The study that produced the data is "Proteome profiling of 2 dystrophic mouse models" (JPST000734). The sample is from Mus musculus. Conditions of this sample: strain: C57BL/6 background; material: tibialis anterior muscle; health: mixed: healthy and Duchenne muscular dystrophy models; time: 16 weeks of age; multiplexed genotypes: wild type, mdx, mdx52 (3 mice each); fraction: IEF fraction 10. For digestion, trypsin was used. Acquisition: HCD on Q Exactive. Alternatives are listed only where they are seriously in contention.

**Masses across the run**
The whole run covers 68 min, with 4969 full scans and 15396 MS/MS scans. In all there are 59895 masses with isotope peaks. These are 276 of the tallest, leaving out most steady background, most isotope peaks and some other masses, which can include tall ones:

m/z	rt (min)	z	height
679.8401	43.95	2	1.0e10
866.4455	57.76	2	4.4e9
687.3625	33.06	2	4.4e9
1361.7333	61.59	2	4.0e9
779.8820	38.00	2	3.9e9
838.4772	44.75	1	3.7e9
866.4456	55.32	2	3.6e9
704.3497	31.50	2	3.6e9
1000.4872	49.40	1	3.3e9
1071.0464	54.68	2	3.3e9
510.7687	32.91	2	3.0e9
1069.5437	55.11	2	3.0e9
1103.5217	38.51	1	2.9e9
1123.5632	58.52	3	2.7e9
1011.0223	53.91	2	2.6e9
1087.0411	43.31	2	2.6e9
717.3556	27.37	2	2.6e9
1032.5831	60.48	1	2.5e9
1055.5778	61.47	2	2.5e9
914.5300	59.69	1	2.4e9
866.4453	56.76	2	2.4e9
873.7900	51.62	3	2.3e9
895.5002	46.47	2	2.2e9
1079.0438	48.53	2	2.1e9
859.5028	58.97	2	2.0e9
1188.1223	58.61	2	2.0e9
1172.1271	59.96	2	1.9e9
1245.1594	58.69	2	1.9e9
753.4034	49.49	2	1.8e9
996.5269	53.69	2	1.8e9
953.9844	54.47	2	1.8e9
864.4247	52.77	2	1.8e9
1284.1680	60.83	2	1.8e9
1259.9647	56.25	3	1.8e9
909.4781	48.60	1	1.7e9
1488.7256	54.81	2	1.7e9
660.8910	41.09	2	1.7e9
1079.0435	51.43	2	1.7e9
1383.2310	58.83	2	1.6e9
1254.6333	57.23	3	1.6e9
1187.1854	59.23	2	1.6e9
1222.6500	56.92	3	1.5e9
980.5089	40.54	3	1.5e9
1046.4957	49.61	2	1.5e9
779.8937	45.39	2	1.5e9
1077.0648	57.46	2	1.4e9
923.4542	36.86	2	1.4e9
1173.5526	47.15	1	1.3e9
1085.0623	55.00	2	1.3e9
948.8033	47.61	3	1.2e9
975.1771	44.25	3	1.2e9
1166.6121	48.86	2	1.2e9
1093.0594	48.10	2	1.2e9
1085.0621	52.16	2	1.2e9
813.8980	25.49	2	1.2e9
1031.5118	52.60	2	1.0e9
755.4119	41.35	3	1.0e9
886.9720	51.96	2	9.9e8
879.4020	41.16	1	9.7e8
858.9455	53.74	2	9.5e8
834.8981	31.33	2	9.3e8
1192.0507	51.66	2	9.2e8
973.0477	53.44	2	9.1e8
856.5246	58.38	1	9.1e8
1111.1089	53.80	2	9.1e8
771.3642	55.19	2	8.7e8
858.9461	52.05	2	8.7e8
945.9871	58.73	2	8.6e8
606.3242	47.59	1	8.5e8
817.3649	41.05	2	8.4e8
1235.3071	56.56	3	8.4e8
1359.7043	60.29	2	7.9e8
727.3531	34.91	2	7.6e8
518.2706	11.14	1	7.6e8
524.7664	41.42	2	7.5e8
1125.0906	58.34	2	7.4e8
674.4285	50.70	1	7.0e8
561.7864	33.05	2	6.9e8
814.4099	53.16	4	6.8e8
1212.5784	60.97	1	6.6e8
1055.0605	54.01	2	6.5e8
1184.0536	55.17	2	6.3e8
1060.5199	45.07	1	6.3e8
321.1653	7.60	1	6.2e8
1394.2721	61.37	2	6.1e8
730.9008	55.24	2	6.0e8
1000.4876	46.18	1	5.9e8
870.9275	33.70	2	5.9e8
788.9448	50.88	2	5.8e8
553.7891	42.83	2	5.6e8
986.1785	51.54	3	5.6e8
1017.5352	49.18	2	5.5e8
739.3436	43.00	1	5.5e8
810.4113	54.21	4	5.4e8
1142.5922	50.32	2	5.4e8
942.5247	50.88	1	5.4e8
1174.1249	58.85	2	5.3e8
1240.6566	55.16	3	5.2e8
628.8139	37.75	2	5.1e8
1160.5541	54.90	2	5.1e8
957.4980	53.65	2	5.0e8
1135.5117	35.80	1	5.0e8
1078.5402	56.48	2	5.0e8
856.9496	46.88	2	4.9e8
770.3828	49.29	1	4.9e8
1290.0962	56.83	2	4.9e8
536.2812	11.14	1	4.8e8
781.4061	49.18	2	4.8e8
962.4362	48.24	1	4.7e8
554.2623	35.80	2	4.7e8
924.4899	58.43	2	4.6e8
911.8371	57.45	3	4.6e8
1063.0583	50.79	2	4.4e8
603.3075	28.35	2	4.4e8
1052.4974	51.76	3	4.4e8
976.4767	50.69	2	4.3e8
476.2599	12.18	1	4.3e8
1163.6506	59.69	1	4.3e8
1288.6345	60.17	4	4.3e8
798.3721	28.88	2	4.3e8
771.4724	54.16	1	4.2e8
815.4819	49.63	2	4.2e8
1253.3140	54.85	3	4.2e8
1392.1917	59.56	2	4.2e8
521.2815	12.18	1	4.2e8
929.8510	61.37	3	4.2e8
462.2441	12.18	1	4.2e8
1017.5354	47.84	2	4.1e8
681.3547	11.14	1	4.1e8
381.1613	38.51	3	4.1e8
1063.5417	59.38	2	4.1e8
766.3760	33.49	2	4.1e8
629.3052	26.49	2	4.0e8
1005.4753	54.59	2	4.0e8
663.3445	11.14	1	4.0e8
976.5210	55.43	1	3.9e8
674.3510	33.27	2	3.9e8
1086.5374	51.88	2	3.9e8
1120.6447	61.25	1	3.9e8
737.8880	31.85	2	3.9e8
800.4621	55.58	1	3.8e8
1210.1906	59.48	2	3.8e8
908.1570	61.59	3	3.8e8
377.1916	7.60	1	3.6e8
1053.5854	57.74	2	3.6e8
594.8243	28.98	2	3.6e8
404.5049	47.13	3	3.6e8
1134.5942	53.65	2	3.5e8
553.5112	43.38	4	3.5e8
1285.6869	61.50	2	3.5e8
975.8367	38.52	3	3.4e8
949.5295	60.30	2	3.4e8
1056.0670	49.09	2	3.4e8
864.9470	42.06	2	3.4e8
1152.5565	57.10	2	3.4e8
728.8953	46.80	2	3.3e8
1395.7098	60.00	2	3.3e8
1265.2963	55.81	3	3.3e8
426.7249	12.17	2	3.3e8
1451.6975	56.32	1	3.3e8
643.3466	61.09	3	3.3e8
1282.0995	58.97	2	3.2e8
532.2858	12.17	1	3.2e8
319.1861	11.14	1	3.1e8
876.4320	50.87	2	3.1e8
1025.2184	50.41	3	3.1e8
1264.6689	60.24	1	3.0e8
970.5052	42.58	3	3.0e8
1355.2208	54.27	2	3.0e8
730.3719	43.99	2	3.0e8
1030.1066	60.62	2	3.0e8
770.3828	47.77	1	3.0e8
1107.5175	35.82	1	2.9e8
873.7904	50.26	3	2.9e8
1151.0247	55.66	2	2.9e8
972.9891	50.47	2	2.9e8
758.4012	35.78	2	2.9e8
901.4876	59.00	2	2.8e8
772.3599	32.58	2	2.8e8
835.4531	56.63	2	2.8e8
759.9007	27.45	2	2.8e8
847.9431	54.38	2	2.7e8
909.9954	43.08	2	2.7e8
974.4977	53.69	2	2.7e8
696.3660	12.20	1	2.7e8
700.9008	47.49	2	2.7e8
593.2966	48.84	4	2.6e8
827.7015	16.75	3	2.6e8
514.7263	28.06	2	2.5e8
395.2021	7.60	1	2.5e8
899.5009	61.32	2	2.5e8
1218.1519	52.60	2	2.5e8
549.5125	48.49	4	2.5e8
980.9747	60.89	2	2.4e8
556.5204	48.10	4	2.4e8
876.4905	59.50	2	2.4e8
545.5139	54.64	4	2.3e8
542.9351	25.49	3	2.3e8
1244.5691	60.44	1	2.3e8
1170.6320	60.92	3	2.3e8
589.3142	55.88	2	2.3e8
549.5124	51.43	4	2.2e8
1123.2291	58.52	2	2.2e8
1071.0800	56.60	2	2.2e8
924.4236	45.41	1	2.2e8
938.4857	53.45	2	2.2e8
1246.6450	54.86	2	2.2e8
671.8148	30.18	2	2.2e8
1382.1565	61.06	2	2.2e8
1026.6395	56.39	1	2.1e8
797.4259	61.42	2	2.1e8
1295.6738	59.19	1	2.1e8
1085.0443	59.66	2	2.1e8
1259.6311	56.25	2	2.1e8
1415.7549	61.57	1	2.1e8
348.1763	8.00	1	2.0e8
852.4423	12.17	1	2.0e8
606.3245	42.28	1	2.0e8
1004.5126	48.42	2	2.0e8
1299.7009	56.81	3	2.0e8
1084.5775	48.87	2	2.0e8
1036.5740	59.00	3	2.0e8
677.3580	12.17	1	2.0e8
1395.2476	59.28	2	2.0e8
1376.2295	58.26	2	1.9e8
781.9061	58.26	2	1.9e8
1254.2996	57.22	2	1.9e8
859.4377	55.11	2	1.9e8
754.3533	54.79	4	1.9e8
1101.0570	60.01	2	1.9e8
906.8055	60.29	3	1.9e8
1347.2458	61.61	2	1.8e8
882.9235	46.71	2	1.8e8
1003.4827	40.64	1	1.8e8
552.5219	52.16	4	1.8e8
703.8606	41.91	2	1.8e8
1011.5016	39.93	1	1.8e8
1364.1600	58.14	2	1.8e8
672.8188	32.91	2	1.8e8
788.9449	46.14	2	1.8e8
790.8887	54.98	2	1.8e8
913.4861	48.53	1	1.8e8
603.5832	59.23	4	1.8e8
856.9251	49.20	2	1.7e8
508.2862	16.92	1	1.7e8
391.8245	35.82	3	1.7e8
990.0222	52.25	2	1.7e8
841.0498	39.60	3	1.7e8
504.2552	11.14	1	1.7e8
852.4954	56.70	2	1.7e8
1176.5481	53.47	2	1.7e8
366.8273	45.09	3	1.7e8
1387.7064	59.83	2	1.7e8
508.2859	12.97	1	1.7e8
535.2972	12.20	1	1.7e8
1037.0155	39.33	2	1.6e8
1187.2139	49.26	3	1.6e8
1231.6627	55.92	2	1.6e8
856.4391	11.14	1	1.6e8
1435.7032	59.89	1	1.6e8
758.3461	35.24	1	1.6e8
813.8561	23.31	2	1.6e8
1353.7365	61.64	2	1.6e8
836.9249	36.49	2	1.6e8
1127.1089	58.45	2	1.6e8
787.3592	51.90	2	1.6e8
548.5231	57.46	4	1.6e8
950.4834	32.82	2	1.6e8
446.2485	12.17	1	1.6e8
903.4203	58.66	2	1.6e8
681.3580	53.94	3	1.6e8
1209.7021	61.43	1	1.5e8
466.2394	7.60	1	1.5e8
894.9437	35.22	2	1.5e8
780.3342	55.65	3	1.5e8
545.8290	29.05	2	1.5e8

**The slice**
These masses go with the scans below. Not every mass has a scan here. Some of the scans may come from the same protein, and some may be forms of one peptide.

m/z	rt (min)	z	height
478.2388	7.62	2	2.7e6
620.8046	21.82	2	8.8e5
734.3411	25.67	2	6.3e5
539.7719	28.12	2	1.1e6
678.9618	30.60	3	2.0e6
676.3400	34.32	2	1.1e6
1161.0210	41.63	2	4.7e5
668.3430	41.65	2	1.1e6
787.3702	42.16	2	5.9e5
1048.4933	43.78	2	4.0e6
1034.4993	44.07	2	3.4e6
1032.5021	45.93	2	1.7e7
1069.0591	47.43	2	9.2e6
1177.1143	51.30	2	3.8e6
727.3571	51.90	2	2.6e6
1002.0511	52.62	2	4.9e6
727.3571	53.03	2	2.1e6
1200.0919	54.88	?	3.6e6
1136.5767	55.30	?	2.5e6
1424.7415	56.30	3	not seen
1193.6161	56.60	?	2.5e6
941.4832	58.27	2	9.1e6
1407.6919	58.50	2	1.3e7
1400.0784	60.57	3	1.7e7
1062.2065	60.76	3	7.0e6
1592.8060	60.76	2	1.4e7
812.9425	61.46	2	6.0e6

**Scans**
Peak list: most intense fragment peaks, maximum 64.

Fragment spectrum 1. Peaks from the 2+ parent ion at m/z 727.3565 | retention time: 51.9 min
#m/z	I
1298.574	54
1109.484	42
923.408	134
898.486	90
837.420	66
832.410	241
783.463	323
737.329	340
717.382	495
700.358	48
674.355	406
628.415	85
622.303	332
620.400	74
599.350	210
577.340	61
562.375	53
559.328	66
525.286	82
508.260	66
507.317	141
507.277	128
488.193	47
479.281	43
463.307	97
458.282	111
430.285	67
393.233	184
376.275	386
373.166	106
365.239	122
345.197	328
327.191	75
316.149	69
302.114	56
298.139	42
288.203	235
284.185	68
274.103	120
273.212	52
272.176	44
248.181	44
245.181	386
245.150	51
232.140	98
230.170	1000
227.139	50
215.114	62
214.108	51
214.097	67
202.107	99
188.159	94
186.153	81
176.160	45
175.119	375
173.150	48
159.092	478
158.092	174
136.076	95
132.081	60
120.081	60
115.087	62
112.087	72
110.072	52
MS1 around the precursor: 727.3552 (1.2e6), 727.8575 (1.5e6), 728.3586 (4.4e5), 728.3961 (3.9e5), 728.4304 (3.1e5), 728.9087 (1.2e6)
Candidate: [+229.1629]-YNN[+0.9840]DWWIGR
Match probability: 0.95
Lower-ranked matches: [+229.1629]-YN[+0.9840]NDWWIGR, probability 0.05
These differ only in where the modification sits.
Ion assignments under the best match: 230.170 (cleaved tag), 717.382 (y5), 159.092 (immonium W), 175.119 (y1), 737.329 (b4), 622.303 (b3), 832.410 (y6), 393.233 (b1), 158.092 (y1-NH3), 923.408 (b5), 507.277 (b2), 365.239 (a1), 232.140 (y2), 136.076 (immonium Y), 112.087 (immonium R-NH3), 215.114 (y2-NH3), 700.358 (y5-NH3), 488.193 (int. DWW), 479.281 (a2), 1109.484 (b6)

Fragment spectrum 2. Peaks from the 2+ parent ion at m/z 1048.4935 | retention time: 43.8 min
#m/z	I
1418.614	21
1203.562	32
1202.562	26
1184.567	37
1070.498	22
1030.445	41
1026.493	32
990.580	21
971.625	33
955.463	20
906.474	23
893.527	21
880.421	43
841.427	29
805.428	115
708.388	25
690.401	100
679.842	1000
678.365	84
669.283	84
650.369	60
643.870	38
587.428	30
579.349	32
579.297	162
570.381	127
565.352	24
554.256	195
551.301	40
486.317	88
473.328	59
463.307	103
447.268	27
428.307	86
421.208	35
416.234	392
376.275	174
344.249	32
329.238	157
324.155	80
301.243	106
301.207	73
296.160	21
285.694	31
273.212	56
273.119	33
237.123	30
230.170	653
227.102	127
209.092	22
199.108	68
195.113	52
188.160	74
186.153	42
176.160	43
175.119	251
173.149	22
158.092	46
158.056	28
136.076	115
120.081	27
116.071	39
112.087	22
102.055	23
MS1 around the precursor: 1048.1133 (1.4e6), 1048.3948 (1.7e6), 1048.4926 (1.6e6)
Candidate: [+229.1629]-ADYVYNDEW[+31.9898]SESK[+229.1629]
Match probability: 0.85
Lower-ranked matches: n/a
Ion assignments: 230.170 (cleaved tag), 416.234 (b2), 376.275 (y1), 579.297 (b3), 136.076 (immonium Y), 463.307 (y2), 678.365 (b4), 301.207 (b1), 650.369 (a4), 273.212 (a1), 880.421 (y5-NH3), 551.301 (a3), 1026.493 (y6), 841.427 (b5), 102.055 (immonium E), 1070.498 (b7), 1418.614 (y9), 955.463 (b6)

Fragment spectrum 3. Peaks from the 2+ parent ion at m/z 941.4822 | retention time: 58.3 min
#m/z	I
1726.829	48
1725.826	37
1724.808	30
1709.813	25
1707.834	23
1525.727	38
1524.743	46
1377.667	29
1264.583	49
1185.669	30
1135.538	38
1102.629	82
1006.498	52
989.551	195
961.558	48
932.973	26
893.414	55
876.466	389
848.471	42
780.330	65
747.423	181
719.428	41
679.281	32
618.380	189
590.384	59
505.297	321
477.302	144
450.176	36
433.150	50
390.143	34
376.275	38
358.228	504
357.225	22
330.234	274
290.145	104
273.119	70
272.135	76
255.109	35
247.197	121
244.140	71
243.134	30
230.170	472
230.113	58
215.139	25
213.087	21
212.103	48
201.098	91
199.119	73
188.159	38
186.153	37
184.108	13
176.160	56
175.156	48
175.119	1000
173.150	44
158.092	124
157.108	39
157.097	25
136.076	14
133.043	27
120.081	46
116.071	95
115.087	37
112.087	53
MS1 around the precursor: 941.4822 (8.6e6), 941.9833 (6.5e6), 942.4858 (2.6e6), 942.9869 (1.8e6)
Candidate: [+229.1629]-QFLEELLTTQC[+57.0215]DR
Match probability: 0.99
Lower-ranked matches: n/a
Ion assignments: 175.119 (y1), 358.228 (b1), 230.170 (cleaved tag), 876.466 (b5), 505.297 (b2), 330.234 (a1), 989.551 (b6), 618.380 (b3), 747.423 (b4), 477.302 (a2), 158.092 (y1-NH3), 290.145 (y2), 1102.629 (b7), 272.135 (y2-H2O), 273.119 (y2-NH3), 780.330 (y6), 590.384 (a3), 230.113 (int. TQ), 893.414 (y7), 112.087 (immonium R-NH3), 1006.498 (y8), 433.150 (y3-NH3), 1264.583 (y10), 961.558 (a6), 212.103 (int. TQ-H2O), 120.081 (immonium F), 1524.743 (y12), 848.471 (a5), 719.428 (a4), 157.108 (y1-H2O), 1135.538 (y9), 450.176 (y3), 390.143 (int. TQC[+57.0215]), 679.281 (y5), 1185.669 (b8-H2O), 243.134 (int. LE), 1377.667 (y11), 133.043 (immonium C(cam)), 932.973 (p-NH3^2), 215.139 (int. LT), 1707.834 (b12)

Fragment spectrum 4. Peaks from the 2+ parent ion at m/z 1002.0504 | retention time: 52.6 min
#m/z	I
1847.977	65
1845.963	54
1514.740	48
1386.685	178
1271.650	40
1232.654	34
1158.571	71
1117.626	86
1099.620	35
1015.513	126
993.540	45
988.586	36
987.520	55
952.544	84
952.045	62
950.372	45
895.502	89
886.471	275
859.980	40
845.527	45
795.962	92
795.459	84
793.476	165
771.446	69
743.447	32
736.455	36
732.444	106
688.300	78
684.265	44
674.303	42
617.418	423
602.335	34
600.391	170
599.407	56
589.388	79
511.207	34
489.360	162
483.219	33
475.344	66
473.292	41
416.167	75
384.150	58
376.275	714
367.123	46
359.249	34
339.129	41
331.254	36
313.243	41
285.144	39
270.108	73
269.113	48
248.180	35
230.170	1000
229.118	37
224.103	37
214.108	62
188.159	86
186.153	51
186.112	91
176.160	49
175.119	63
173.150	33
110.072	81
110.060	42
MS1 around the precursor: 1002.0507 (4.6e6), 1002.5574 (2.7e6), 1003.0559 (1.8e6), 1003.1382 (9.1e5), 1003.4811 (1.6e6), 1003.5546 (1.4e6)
Candidate: [+229.1629]-IAEK[+100.0160]DEEIEQLK[+229.1629]
Match probability: 0.90
Lower-ranked matches: n/a
Ion assignments: 230.170 (cleaved tag), 376.275 (y1), 617.418 (y3), 886.471 (b5), 1386.685 (b9), 600.391 (y3-NH3), 489.360 (y2), 1015.513 (b6), 1117.626 (y7), 771.446 (b4), 599.407 (y3-H2O), 987.520 (a6), 1514.740 (b10), 993.540 (p-NH3^2), 988.586 (y6), 1099.620 (y7-H2O), 1232.654 (y8), 359.249 (y1-NH3), 743.447 (a4)

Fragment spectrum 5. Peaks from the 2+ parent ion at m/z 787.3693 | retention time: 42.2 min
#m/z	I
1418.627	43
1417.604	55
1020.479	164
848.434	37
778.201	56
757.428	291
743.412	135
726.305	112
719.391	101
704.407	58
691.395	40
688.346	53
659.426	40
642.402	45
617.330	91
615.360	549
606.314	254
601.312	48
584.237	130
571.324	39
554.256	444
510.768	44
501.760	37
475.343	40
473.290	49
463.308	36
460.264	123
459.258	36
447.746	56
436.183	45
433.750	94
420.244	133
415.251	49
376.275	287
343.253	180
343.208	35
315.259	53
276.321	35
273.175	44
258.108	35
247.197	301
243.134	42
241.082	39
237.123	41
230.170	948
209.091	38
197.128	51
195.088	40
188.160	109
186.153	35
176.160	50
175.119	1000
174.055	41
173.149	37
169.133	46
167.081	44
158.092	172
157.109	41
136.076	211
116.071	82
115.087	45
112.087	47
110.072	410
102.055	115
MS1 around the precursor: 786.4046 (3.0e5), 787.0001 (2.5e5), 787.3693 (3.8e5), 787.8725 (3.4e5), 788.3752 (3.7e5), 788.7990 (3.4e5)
Candidate: [+229.1629]-W[+3.9949]GELEGDTYDR
Match probability: 0.90
Lower-ranked matches: n/a
Ion assignments: 175.119 (y1), 230.170 (cleaved tag), 554.256 (y4), 136.076 (immonium Y), 158.092 (y1-NH3), 1020.479 (b7), 420.244 (b1), 102.055 (immonium E), 726.305 (y6), 719.391 (b4), 112.087 (immonium R-NH3), 436.183 (y3-NH3), 157.109 (y1-H2O), 691.395 (a4), 848.434 (b5), 459.258 (b2-H2O)

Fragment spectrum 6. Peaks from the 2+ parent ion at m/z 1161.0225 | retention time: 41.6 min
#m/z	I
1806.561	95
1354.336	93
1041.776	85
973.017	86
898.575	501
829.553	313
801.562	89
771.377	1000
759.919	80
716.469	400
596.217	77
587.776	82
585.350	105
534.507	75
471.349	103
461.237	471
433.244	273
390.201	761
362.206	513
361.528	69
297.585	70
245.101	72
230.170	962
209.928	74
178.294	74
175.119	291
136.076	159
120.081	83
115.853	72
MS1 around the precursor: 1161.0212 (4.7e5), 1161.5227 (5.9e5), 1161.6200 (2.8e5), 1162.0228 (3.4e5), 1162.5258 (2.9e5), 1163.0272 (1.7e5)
Candidate: no peptide assigned

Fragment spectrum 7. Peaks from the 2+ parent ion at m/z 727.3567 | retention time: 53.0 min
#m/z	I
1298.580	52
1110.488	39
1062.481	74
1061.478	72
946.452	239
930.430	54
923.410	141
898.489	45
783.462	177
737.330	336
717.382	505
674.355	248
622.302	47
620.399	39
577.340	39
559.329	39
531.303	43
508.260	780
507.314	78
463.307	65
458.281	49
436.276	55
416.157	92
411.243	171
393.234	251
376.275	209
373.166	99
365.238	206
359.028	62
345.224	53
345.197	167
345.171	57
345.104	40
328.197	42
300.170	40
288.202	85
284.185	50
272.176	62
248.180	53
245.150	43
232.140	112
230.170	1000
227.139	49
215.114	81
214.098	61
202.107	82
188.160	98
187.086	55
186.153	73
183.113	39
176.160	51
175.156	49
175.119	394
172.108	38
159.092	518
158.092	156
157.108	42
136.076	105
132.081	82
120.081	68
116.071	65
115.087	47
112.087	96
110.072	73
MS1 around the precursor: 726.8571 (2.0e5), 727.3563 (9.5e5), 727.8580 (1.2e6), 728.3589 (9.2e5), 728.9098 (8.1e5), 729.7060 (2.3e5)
Same precursor as scan 1. A modification may sit on another residue here, which would move the fragments between the two sites. Shared peaks include scan 1's b1, b3, b4, b5, y1, y2 and y5.
Candidate: [+229.1629]-YN[+0.9840]NDWWIGR
Match probability: 0.99
Lower-ranked matches: n/a
Ion assignments: 230.170 (cleaved tag), 508.260 (b2), 159.092 (immonium W), 717.382 (y5), 175.119 (y1), 737.330 (b4), 393.234 (b1), 946.452 (y7), 365.238 (a1), 158.092 (y1-NH3), 923.410 (b5), 232.140 (y2), 136.076 (immonium Y), 373.166 (int. WW), 112.087 (immonium R-NH3), 416.157 (int. NDW), 215.114 (y2-NH3), 1062.481 (y8+i), 1061.478 (y8), 272.176 (int. WI-CO), 345.171 (int. WW-CO), 345.224 (y3), 622.302 (b3), 531.303 (y4), 328.197 (y3-NH3), 157.108 (y1-H2O), 345.104 (int. N[+0.9840]ND), 300.170 (int. WI)

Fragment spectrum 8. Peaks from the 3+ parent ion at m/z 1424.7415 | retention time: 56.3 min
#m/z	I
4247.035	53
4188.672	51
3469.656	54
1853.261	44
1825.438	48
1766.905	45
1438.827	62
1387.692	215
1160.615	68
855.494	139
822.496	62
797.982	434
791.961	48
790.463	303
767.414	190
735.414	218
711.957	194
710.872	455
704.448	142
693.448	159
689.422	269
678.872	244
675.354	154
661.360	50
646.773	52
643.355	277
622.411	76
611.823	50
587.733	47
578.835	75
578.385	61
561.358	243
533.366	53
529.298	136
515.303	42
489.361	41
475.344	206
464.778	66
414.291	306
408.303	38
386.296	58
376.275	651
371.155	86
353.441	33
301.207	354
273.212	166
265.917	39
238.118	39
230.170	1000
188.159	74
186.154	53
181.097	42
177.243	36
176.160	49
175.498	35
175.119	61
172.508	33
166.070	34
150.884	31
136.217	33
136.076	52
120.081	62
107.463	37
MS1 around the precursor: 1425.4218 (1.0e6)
Candidate: [+229.1629]-ALFQTPSADVEEANVSETGASVEN[+0.9840]GDK[+229.1629]TFISQLK[+229.1629] via the M+1 peak
Match probability: 0.90
Lower-ranked matches: n/a
Ion assignments: 230.170 (cleaved tag), 376.275 (y1), 797.982 (y10^2), 301.207 (b1), 414.291 (b2), 790.463 (b5), 689.422 (b4), 561.358 (b3), 711.957 (y8^2), 273.212 (a1), 704.448 (y4), 855.494 (y11^2), 371.155 (int. PSAD), 1160.615 (b9), 120.081 (immonium F), 386.296 (a2), 533.366 (a3), 489.361 (y2)

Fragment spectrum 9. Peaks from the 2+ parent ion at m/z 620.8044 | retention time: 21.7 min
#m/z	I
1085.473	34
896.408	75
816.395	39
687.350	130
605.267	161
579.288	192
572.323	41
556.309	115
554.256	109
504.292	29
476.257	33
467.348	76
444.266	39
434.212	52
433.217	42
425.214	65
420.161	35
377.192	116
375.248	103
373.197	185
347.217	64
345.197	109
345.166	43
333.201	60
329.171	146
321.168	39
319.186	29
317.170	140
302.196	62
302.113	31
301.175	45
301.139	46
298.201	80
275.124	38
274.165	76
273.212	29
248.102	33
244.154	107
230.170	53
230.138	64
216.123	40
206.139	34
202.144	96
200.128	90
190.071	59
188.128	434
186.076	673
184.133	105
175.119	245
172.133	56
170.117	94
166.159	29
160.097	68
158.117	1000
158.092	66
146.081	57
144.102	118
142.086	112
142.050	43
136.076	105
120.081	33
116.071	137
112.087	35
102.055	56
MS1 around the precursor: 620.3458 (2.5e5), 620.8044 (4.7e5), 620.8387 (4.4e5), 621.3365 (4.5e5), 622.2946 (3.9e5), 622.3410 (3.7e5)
Candidate: [+229.1629]-DVQDESYR
Match probability: 0.98
Lower-ranked matches: n/a
Ion assignments: 175.119 (y1), 687.350 (b4), 345.197 (b1), 554.256 (y4), 136.076 (immonium Y), 896.408 (y7), 158.092 (y1-NH3), 425.214 (y3), 102.055 (immonium E), 230.170 (cleaved tag), 572.323 (b3), 816.395 (b5), 444.266 (b2), 112.087 (immonium R-NH3)

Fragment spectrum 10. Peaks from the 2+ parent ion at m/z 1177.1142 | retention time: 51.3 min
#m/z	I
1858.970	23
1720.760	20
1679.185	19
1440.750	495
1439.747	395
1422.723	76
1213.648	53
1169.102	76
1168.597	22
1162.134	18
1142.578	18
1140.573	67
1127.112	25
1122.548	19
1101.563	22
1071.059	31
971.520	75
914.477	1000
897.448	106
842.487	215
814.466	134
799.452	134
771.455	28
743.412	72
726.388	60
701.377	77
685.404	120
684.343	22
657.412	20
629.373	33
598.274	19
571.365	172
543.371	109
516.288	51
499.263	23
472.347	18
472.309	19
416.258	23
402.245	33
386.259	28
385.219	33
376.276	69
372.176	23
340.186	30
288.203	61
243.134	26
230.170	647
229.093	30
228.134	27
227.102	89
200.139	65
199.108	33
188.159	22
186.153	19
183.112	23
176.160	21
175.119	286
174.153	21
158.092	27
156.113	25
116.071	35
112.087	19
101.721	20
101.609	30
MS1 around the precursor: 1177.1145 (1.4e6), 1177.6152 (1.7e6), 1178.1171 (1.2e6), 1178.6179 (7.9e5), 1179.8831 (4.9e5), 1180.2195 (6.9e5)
Candidate: [+229.1629]-IK[+100.0160]NNDPELEEVNLNNIR
Match probability: 0.90
Lower-ranked matches: n/a
Ion assignments: 914.477 (b5), 230.170 (cleaved tag), 1440.750 (y12+i), 1439.747 (y12), 175.119 (y1), 842.487 (y7), 571.365 (b2), 799.452 (b4), 685.404 (b3), 543.371 (a2), 897.448 (b5-NH3), 227.102 (int. PE), 1422.723 (y12-NH3), 971.520 (y8), 743.412 (y6), 1140.573 (b7), 200.139 (int. NL-CO), 288.203 (y2), 726.388 (y6-NH3), 1213.648 (y10), 516.288 (y4), 199.108 (int. PE-CO), 385.219 (y3-NH3), 629.373 (y5), 402.245 (y3), 340.186 (int. PEL), 229.093 (int. NN), 771.455 (a4), 228.134 (int. NL), 158.092 (y1-NH3), 243.134 (int. EL), 499.263 (y4-NH3), 372.176 (int. ELE), 1168.597 (p-NH3^2), 657.412 (a3), 598.274 (int. PELEE), 112.087 (immonium R-NH3), 1122.548 (b7-H2O)

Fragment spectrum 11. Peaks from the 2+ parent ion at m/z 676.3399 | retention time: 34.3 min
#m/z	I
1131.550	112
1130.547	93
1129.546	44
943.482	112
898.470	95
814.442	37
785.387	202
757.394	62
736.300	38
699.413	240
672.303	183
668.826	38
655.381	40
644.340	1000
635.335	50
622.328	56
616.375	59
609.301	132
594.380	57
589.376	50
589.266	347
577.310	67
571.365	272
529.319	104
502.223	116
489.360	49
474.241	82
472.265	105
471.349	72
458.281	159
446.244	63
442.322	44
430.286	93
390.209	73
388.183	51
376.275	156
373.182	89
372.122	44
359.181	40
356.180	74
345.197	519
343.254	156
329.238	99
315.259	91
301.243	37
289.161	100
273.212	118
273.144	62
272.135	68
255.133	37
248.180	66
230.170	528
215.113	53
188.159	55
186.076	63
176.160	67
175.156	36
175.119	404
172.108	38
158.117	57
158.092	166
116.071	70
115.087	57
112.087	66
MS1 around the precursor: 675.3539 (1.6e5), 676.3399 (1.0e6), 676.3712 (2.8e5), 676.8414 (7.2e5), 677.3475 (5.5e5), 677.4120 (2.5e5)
Candidate: [+229.1629]-DEDM[+15.9949]LITGGR
Match probability: 0.99
Lower-ranked matches: n/a
Ion assignments: 644.340 (p-CH4SO^2), 230.170 (cleaved tag), 345.197 (b1), 175.119 (y1), 589.266 (b3), 699.413 (y7-CH4SO), 785.387 (b5-CH4SO), 672.303 (b4-CH4SO), 158.092 (y1-NH3), 943.482 (y9-CH4SO), 289.161 (y3), 898.470 (b6-CH4SO), 373.182 (y4-NH3), 474.241 (b2), 390.209 (y4), 272.135 (y3-NH3), 112.087 (immonium R-NH3), 446.244 (a2), 616.375 (y6), 215.113 (y2-NH3), 736.300 (b4), 814.442 (y8-CH4SO)

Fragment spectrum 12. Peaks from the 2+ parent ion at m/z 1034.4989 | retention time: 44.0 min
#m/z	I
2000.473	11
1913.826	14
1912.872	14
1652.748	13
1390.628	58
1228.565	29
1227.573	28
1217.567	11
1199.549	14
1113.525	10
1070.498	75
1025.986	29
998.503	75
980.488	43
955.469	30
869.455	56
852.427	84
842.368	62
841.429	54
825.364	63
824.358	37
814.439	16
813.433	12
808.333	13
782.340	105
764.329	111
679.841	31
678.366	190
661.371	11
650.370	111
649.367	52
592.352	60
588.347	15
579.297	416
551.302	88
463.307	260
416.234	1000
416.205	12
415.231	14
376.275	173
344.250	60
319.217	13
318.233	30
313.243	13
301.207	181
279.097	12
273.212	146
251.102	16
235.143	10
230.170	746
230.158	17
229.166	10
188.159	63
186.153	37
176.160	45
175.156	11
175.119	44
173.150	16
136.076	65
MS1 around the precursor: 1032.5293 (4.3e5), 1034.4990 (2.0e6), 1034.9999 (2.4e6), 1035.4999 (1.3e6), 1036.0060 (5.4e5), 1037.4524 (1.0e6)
Against scan 2, the neutral mass is about 27.99 Da lighter. The peaks in common include that scan's b2, b3, b4, b5, b6, b7, y1 and y2. Shifted by that mass: scan 2's y6 to 998.503, y9 to 1390.628.
Candidate: [+229.1629]-ADYVYNDEW[+3.9949]SESK[+229.1629]
Match probability: 0.90
Lower-ranked matches: n/a
Ion assignments: 416.234 (b2), 230.170 (cleaved tag), 579.297 (b3), 463.307 (y2), 678.366 (b4), 301.207 (b1), 376.275 (y1), 273.212 (a1), 650.370 (a4), 551.302 (a3), 852.427 (y5-NH3), 1070.498 (b7), 998.503 (y6), 136.076 (immonium Y), 592.352 (y3), 1390.628 (y9), 869.455 (y5), 841.429 (b5), 980.488 (y6-H2O), 955.469 (b6), 1025.986 (p-NH3^2), 1227.573 (y8), 251.102 (int. DY-CO), 1199.549 (b8), 279.097 (int. DY), 813.433 (a5), 661.371 (y4-H2O), 1113.525 (y7)

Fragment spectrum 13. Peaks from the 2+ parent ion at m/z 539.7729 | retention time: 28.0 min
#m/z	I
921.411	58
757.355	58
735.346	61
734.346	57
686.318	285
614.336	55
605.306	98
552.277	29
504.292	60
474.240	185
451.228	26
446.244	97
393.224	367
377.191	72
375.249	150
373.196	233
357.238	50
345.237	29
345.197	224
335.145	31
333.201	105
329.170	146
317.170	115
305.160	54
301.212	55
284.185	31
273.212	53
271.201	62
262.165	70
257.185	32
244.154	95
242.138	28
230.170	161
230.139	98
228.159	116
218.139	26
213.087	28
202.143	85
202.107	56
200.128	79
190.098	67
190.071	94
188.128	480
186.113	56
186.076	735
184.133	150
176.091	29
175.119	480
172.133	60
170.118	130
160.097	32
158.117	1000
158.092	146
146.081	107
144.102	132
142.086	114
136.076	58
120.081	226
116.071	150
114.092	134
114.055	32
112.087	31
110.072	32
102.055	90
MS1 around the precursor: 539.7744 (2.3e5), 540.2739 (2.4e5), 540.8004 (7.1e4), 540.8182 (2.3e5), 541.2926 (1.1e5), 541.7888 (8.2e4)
Candidate: [+229.1629]-DEPDAFR
Match probability: 0.95
Lower-ranked matches: n/a
Ion assignments: 175.119 (y1), 393.224 (y3), 686.318 (b4), 120.081 (immonium F), 345.197 (b1), 474.240 (b2), 230.170 (cleaved tag), 158.092 (y1-NH3), 605.306 (y5), 446.244 (a2), 102.055 (immonium E), 757.355 (b5), 734.346 (y6), 305.160 (y2-NH3), 112.087 (immonium R-NH3)

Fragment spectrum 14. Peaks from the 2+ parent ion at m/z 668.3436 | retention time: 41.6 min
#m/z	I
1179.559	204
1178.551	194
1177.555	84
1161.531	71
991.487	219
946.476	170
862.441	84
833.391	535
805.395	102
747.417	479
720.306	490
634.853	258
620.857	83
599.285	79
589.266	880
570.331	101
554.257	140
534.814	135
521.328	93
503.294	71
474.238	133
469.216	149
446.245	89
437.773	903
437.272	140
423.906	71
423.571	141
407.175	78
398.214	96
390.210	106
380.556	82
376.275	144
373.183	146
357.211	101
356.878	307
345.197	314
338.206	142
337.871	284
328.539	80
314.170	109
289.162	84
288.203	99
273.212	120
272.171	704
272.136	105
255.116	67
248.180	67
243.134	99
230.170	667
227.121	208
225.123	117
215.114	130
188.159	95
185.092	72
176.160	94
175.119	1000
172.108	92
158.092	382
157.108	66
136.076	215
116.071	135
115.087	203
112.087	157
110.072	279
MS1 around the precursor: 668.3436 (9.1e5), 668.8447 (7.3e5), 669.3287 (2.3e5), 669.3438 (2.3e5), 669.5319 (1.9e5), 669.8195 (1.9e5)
Relative to scan 11, the neutral mass is about 15.99 Da lighter. The peaks in common include scan 11's b1, b2, b3, y1, y3 and y4. Shifted by that mass: that scan's b4 to 720.306.
Candidate: [+229.1629]-DEDMLITGGR
Match probability: 0.99
Lower-ranked matches: n/a
Ion assignments: 175.119 (y1), 589.266 (b3), 230.170 (cleaved tag), 833.391 (b5), 720.306 (b4), 747.417 (y7), 158.092 (y1-NH3), 345.197 (b1), 991.487 (y9), 946.476 (b6), 112.087 (immonium R-NH3), 373.183 (y4-NH3), 474.238 (b2), 215.114 (y2-NH3), 390.210 (y4), 272.136 (y3-NH3), 805.395 (a5), 446.245 (a2), 862.441 (y8), 289.162 (y3), 503.294 (y5), 157.108 (y1-H2O)

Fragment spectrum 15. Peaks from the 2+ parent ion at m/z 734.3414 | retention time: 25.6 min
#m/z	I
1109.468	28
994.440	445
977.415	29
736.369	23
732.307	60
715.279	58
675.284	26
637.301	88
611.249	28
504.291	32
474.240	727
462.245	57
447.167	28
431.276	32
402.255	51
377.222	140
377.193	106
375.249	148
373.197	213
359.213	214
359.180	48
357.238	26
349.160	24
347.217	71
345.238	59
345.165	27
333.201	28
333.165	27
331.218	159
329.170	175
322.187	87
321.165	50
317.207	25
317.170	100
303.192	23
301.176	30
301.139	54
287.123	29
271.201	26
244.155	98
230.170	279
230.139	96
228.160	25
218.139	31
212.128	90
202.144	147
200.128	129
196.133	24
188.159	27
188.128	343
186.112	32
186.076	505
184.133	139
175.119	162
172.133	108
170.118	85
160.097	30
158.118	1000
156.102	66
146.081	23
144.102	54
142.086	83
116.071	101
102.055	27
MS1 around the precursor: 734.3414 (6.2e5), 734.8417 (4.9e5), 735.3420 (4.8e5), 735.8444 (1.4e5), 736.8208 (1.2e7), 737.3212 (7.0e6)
Candidate: [+229.1629]-EN[+0.9840]YVGPNC[+57.0215]ER
Match probability: 0.99
Lower-ranked matches: n/a
Ion assignments: 474.240 (b2), 994.440 (y8), 230.170 (cleaved tag), 359.213 (b1), 175.119 (y1), 331.218 (a1), 637.301 (b3), 732.307 (y6), 715.279 (y6-NH3), 977.415 (y8-NH3), 1109.468 (y9), 447.167 (y3-NH3), 102.055 (immonium E), 675.284 (y5), 736.369 (b4)

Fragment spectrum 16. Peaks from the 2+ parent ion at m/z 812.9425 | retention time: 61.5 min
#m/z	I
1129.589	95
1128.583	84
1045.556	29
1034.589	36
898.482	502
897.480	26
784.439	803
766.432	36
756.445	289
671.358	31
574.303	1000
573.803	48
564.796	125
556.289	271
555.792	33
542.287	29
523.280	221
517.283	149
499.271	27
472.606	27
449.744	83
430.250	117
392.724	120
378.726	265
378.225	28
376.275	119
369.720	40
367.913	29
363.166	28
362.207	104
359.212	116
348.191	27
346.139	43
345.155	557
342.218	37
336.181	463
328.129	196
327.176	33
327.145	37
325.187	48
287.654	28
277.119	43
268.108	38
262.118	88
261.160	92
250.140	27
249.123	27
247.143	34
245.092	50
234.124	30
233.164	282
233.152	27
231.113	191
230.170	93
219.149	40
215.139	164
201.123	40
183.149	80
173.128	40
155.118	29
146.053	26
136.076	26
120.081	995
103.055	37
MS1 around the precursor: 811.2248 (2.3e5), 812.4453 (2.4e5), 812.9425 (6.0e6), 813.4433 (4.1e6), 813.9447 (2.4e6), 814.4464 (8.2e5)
Candidate: [+229.1629]-EASGPINFTVFLT
Match probability: 0.99
Lower-ranked matches: n/a
Ion assignments: 574.303 (b4), 120.081 (immonium F), 784.439 (b6), 345.155 (int. NFT-H2O), 898.482 (b7), 756.445 (a6), 233.164 (int. FL-CO), 556.289 (b4-H2O), 231.113 (int. FT-H2O), 215.139 (y2-H2O), 517.283 (b3), 430.250 (b2), 359.212 (b1), 362.207 (y3-H2O), 1129.589 (b9-H2O+i), 230.170 (cleaved tag), 261.160 (int. FL), 262.118 (int. NF), 1128.583 (b9-H2O), 325.187 (int. PIN), 201.123 (int. TV), 219.149 (int. VF-CO), 173.128 (int. TV-CO), 766.432 (b6-H2O), 247.143 (int. VF), 671.358 (b5), 234.124 (int. NF-CO), 1045.556 (b8), 363.166 (int. NFT), 348.191 (int. FTV), 233.152 (y2), 249.123 (int. FT), 499.271 (b3-H2O)

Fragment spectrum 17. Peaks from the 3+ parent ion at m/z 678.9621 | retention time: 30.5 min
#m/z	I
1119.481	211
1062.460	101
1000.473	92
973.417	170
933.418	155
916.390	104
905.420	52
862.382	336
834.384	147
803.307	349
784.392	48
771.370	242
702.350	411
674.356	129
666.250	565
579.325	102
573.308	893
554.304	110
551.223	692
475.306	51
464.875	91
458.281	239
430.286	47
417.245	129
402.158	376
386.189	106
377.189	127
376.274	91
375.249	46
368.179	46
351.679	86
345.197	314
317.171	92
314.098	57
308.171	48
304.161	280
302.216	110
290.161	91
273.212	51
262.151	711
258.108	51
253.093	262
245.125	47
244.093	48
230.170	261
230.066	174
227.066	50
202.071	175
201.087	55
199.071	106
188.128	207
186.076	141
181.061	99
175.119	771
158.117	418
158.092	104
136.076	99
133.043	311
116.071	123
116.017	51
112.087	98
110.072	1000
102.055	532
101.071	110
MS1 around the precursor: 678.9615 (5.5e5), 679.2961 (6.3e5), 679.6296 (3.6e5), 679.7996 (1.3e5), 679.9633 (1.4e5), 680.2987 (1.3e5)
Candidate: [+229.1629]-DLDEC[+57.0215]AEGLHDC[+57.0215]ESR
Match probability: 0.99
Lower-ranked matches: n/a
Ion assignments: 110.072 (immonium H), 573.308 (b3), 175.119 (y1), 262.151 (y2), 551.223 (y4), 666.250 (y5), 102.055 (immonium E), 702.350 (b4), 402.158 (y6^2), 803.307 (y6), 862.382 (b5), 345.197 (b1), 133.043 (immonium C(cam)), 253.093 (int. HD), 230.170 (cleaved tag), 458.281 (b2), 1119.481 (b8), 973.417 (y8), 933.418 (b6), 834.384 (a5), 674.356 (a4), 916.390 (y7), 158.092 (y1-NH3), 1062.460 (b7), 112.087 (immonium R-NH3), 201.087 (int. AE), 905.420 (a6), 258.108 (int. AEG), 308.171 (int. GLH), 430.286 (a2), 245.125 (y2-NH3)

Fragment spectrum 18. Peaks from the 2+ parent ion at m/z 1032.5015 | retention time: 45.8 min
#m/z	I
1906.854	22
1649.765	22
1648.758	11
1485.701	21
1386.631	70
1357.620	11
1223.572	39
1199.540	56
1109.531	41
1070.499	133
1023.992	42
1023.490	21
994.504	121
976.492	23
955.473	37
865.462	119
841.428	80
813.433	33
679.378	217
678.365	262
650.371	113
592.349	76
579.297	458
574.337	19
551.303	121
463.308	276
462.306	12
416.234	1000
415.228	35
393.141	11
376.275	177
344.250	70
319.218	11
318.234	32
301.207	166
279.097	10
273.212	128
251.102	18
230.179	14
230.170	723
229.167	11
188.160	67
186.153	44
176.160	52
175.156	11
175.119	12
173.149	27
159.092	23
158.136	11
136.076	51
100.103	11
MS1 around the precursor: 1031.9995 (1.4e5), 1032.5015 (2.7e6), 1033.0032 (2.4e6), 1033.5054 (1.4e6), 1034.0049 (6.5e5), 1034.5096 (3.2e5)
Against scan 12, the neutral mass is about 3.99 Da lighter. The peaks in common include that scan's b4, b5, b6, b7, b8, y1, y2 and y3. Shifted by that mass: scan 12's y5 to 865.462, y6 to 994.504, y7 to 1109.531, y8 to 1223.572, y9 to 1386.631.
Candidate: [+229.1629]-ADYVYNDEWSESK[+229.1629]
Match probability: 0.99
Lower-ranked matches: n/a
Ion assignments: 416.234 (b2), 230.170 (cleaved tag), 579.297 (b3), 463.308 (y2), 678.365 (b4), 679.378 (y4), 376.275 (y1), 301.207 (b1), 1070.499 (b7), 273.212 (a1), 994.504 (y6), 551.303 (a3), 865.462 (y5), 650.371 (a4), 841.428 (b5), 592.349 (y3), 1386.631 (y9), 1199.540 (b8), 136.076 (immonium Y), 1023.992 (p-NH3^2), 1109.531 (y7), 1223.572 (y8), 955.473 (b6), 813.433 (a5), 976.492 (y6-H2O), 159.092 (immonium W), 1485.701 (y10), 1023.490 (p-H2O^2), 574.337 (y3-H2O), 251.102 (int. DY-CO), 393.141 (int. YND), 1648.758 (y11), 279.097 (int. DY)

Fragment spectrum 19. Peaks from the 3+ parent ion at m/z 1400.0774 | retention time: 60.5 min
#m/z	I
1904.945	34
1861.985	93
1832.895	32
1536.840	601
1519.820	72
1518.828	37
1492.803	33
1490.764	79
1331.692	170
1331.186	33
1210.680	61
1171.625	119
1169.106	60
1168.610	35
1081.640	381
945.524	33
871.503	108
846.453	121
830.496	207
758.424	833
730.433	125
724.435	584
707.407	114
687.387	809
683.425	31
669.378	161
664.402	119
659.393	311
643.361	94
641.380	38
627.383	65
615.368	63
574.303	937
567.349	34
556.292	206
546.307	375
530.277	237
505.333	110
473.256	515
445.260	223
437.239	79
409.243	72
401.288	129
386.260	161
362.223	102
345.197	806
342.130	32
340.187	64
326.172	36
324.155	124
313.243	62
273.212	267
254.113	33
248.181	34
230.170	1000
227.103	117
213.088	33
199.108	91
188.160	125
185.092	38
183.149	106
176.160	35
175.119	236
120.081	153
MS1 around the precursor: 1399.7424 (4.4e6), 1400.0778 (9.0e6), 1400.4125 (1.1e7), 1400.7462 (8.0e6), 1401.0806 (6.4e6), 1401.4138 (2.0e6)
Candidate: [+229.1629]-DQTIAPSSSLFNPEDFK[+229.1629]PLDPTQEPIFPPELLR via the M+1 peak
Match probability: 0.90
Lower-ranked matches: n/a
Ion assignments: 230.170 (cleaved tag), 574.303 (b3), 758.424 (b5), 687.387 (b4), 345.197 (b1), 1536.840 (y13), 724.435 (y6), 473.256 (b2), 1081.640 (y9), 546.307 (a3), 659.393 (a4), 175.119 (y1), 445.260 (a2), 556.292 (b3-H2O), 1331.692 (b20^2+i), 669.378 (b4-H2O), 120.081 (immonium F), 401.288 (y3), 730.433 (a5), 324.155 (int. PPE), 846.453 (int. PEDFK[+229.1629]), 227.103 (int. PE), 707.407 (y6-NH3), 505.333 (int. FK[+229.1629]), 871.503 (y7), 199.108 (int. PT), 1490.764 (b12), 437.239 (int. PPEL), 1519.820 (y13-NH3), 627.383 (y5), 340.187 (int. EPI), 1210.680 (y10), 1169.106 (b17^2+i), 185.092 (int. PS), 1518.828 (y13-H2O), 326.172 (int. PLD), 1168.610 (b17^2), 1331.186 (b20^2), 213.088 (int. DP), 342.130 (int. PED), 683.425 (int. K[+229.1629]PLD)

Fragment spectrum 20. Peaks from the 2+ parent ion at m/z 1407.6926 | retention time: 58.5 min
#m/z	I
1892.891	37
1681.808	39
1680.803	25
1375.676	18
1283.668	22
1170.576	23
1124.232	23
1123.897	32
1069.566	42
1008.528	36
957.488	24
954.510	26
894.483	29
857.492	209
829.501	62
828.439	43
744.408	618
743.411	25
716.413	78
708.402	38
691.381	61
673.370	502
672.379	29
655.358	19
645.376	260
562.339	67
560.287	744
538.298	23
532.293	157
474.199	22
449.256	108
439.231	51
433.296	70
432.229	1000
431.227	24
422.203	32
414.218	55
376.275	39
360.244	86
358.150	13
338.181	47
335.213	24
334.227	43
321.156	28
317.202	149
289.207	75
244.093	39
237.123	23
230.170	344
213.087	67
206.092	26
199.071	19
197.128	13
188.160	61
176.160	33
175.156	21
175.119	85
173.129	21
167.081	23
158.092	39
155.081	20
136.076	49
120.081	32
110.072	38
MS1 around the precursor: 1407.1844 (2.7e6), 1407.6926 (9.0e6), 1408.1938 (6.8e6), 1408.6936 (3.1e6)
Candidate: [+229.1629]-SDQIALPDFNAGAM[+15.9949]ENWGLVTYR via the M+1 peak
Match probability: 0.99
Lower-ranked matches: n/a
Ion assignments: 432.229 (b2), 560.287 (b3), 744.408 (b5), 673.370 (b4), 230.170 (cleaved tag), 645.376 (a4), 857.492 (b6), 532.293 (a3), 317.202 (b1), 175.119 (y1), 716.413 (a5), 289.207 (a1), 213.087 (int. PD), 829.501 (a6), 691.381 (y6-NH3), 414.218 (b2-H2O), 439.231 (y3), 136.076 (immonium Y), 338.181 (y2), 1069.566 (b8), 158.092 (y1-NH3), 1681.808 (y15-CH4SO+i), 244.093 (int. DQ), 708.402 (y6), 1892.891 (y17-CH4SO), 1008.528 (y8), 120.081 (immonium F), 422.203 (y3-NH3), 894.483 (y7), 321.156 (y2-NH3), 1680.803 (y15-CH4SO), 538.298 (y4), 474.199 (int. PDFN), 655.358 (b4-H2O), 358.150 (int. NWG)

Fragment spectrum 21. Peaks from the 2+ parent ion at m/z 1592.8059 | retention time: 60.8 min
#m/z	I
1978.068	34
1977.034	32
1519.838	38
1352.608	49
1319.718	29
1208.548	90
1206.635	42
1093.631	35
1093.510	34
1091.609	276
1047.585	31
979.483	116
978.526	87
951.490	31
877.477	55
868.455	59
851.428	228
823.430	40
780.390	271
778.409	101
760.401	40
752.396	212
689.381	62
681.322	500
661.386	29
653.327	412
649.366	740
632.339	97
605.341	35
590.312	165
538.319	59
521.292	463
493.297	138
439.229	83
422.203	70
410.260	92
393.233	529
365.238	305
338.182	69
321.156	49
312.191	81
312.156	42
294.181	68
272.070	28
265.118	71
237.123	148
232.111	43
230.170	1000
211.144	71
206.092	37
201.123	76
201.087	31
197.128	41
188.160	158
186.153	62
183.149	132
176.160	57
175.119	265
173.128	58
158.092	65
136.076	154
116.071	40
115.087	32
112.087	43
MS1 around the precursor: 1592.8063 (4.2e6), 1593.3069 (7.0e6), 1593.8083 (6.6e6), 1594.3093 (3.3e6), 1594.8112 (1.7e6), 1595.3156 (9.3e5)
Candidate: [+229.1629]-YQC[+57.0215]VAQNDSGIAESILDLTVEPITYR
Match probability: 0.99
Lower-ranked matches: n/a
Ion assignments: 230.170 (cleaved tag), 649.366 (y5), 393.233 (b1), 681.322 (b3), 521.292 (b2), 653.327 (a3), 365.238 (a1), 1091.609 (y9), 780.390 (b4), 175.119 (y1), 851.428 (b5), 752.396 (a4), 136.076 (immonium Y), 237.123 (int. TY-CO), 493.297 (a2), 183.149 (int. PI-CO), 979.483 (b6), 778.409 (y6), 632.339 (y5-NH3), 1208.548 (b8), 978.526 (y8), 439.229 (y3), 312.191 (int. PIT), 201.123 (int. SI), 211.144 (int. PI), 265.118 (int. TY), 422.203 (y3-NH3), 338.182 (y2), 294.181 (int. PIT-H2O), 158.092 (y1-NH3), 173.128 (int. SI-CO), 877.477 (y7), 321.156 (y2-NH3), 1352.608 (b10), 112.087 (immonium R-NH3), 1206.635 (y10), 823.430 (a5), 760.401 (y6-H2O), 1519.838 (y13), 951.490 (a6), 201.087 (int. AE), 1319.718 (y11)

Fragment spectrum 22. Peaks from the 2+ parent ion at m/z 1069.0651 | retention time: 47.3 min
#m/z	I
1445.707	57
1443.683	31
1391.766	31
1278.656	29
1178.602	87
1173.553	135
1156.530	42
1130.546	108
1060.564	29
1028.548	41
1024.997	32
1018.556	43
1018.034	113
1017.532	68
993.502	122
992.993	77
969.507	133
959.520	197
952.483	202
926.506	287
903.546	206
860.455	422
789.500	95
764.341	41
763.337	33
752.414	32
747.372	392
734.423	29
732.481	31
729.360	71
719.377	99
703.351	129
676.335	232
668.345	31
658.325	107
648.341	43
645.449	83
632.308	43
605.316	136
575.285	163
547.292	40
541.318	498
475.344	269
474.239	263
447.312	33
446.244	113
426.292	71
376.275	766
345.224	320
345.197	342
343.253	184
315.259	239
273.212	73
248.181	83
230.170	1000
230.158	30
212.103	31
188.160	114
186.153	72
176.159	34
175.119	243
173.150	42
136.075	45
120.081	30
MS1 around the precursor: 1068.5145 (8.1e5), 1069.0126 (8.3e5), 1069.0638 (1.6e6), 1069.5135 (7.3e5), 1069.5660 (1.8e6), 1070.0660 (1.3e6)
Candidate: [+229.1629]-DETTALVC[+57.0215]DNGSGLVK[+229.1629]
Match probability: 0.99
Lower-ranked matches: n/a
Ion assignments: 230.170 (cleaved tag), 376.275 (y1), 860.455 (b6), 747.372 (b5), 345.197 (b1), 475.344 (y2), 474.239 (b2), 676.335 (b4), 903.546 (y7), 959.520 (b7), 575.285 (b3), 446.244 (a2), 658.325 (b4-H2O), 719.377 (a5), 789.500 (y6), 1178.602 (y9), 645.449 (y4), 729.360 (b5-H2O), 648.341 (a4), 547.292 (a3), 732.481 (y5)

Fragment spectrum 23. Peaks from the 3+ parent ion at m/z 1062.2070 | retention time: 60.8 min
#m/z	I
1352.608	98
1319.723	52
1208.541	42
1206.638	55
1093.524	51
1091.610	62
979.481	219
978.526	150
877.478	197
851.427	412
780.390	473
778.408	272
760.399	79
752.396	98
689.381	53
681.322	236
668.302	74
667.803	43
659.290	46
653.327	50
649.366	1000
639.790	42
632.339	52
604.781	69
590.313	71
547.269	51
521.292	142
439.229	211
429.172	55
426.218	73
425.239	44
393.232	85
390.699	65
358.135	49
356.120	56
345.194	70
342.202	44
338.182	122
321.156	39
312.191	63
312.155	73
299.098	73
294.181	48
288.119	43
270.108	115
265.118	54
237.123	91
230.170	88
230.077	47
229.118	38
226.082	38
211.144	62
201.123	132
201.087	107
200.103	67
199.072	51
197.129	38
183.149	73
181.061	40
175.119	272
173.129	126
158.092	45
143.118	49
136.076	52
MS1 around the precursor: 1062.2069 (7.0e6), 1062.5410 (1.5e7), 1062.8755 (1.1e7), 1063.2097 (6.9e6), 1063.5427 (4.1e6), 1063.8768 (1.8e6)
Same neutral mass as scan 21, at another charge and at about the same time. The peaks in common include that scan's y3, y5, y6, y7, y8, y9, y10 and y11.
Candidate: [+229.1629]-YQC[+57.0215]VAQNDSGIAESILDLTVEPITYR
Match probability: 0.99
Lower-ranked matches: n/a
Ion assignments: 649.366 (y5), 780.390 (b4), 851.427 (b5), 778.408 (y6), 175.119 (y1), 681.322 (b3), 979.481 (b6), 439.229 (y3), 877.478 (y7), 978.526 (y8), 521.292 (b2), 201.123 (int. SI), 173.129 (int. SI-CO), 338.182 (y2), 270.108 (int. AES-H2O), 201.087 (int. AE), 752.396 (a4), 1352.608 (b10), 237.123 (int. TY-CO), 230.170 (cleaved tag), 393.232 (b1), 760.399 (y6-H2O), 183.149 (int. PI-CO), 200.103 (int. AQ), 312.191 (int. PIT), 211.144 (int. PI), 1091.610 (y9), 1206.638 (y10), 429.172 (int. AQND), 265.118 (int. TY), 632.339 (y5-NH3), 136.076 (immonium Y), 1319.723 (y11), 1093.524 (b7), 653.327 (a3), 358.135 (int. QND), 294.181 (int. PIT-H2O), 230.077 (int. ND), 158.092 (y1-NH3), 342.202 (int. ILD), 288.119 (int. AES), 321.156 (y2-NH3), 229.118 (int. LD)

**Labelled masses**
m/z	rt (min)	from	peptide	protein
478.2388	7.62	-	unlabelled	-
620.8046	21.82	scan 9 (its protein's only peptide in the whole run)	[+229.1629]-DVQDESYR	Pus1 (rests on one peptide)
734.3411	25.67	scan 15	[+229.1629]-EN[+0.9840]YVGPNC[+57.0215]ER	Lama4
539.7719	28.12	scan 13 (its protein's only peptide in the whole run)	[+229.1629]-DEPDAFR	P4ha1 (rests on one peptide)
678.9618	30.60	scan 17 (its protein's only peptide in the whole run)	[+229.1629]-DLDEC[+57.0215]AEGLHDC[+57.0215]ESR	Fbn2 (rests on one peptide)
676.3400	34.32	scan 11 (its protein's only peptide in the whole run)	[+229.1629]-DEDM[+15.9949]LITGGR	Xdh (rests on one peptide)
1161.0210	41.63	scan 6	unlabelled	-
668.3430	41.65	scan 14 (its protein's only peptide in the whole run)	[+229.1629]-DEDMLITGGR	Xdh (rests on one peptide)
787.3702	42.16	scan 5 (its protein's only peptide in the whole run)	[+229.1629]-W[+3.9949]GELEGDTYDR	Nsun4 (rests on one peptide)
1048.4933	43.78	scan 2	[+229.1629]-ADYVYNDEW[+31.9898]SESK[+229.1629]	Ttn
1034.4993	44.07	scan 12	[+229.1629]-ADYVYNDEW[+3.9949]SESK[+229.1629]	Ttn
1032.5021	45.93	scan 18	[+229.1629]-ADYVYNDEWSESK[+229.1629]	Ttn
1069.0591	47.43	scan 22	[+229.1629]-DETTALVC[+57.0215]DNGSGLVK[+229.1629]	Acta1
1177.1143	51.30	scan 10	[+229.1629]-IK[+100.0160]NNDPELEEVNLNNIR	Tmod1
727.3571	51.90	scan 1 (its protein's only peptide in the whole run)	[+229.1629]-YNN[+0.9840]DWWIGR (site uncertain)	Cacnb1 (or a close relative) (rests on one peptide)
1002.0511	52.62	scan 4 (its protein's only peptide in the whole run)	[+229.1629]-IAEK[+100.0160]DEEIEQLK[+229.1629]	Myh3 (rests on one peptide)
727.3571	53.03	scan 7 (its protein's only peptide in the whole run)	[+229.1629]-YN[+0.9840]NDWWIGR	Cacnb1 (or a close relative) (rests on one peptide)
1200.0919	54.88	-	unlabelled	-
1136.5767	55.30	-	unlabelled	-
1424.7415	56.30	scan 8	[+229.1629]-ALFQTPSADVEEANVSETGASVEN[+0.9840]GDK[+229.1629]TFISQLK[+229.1629] via the M+1 peak	Ttn
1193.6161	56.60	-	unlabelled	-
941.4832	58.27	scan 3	[+229.1629]-QFLEELLTTQC[+57.0215]DR	Myl11
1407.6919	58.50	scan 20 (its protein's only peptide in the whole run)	[+229.1629]-SDQIALPDFNAGAM[+15.9949]ENWGLVTYR via the M+1 peak	Anpep (rests on one peptide)
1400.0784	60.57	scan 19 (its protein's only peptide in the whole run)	[+229.1629]-DQTIAPSSSLFNPEDFK[+229.1629]PLDPTQEPIFPPELLR via the M+1 peak	Xdh (rests on one peptide)
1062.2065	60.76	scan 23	[+229.1629]-YQC[+57.0215]VAQNDSGIAESILDLTVEPITYR	Ttn
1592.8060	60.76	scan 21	[+229.1629]-YQC[+57.0215]VAQNDSGIAESILDLTVEPITYR	Ttn
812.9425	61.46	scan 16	[+229.1629]-EASGPINFTVFLT	Myl11

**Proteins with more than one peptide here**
- Scans 2, 8, 12, 18, 21 and 23: 3 peptides of Isoform 3 of Titin (Ttn, A2ASS6-3). These scans cover residues 3627-3639, 4185-4210 and 4635-4668 of its 5508 residues.
- Scans 3 and 16: 2 peptides of Myosin regulatory light chain 11 (Myl11, P97457). These scans cover residues 73-85 and 118-130 of its 169 residues.
- Scans 11, 14 and 19: 2 peptides of Xanthine dehydrogenase/oxidase (Xdh, Q00519). These scans cover residues 188-220 and 833-842 of its 1335 residues.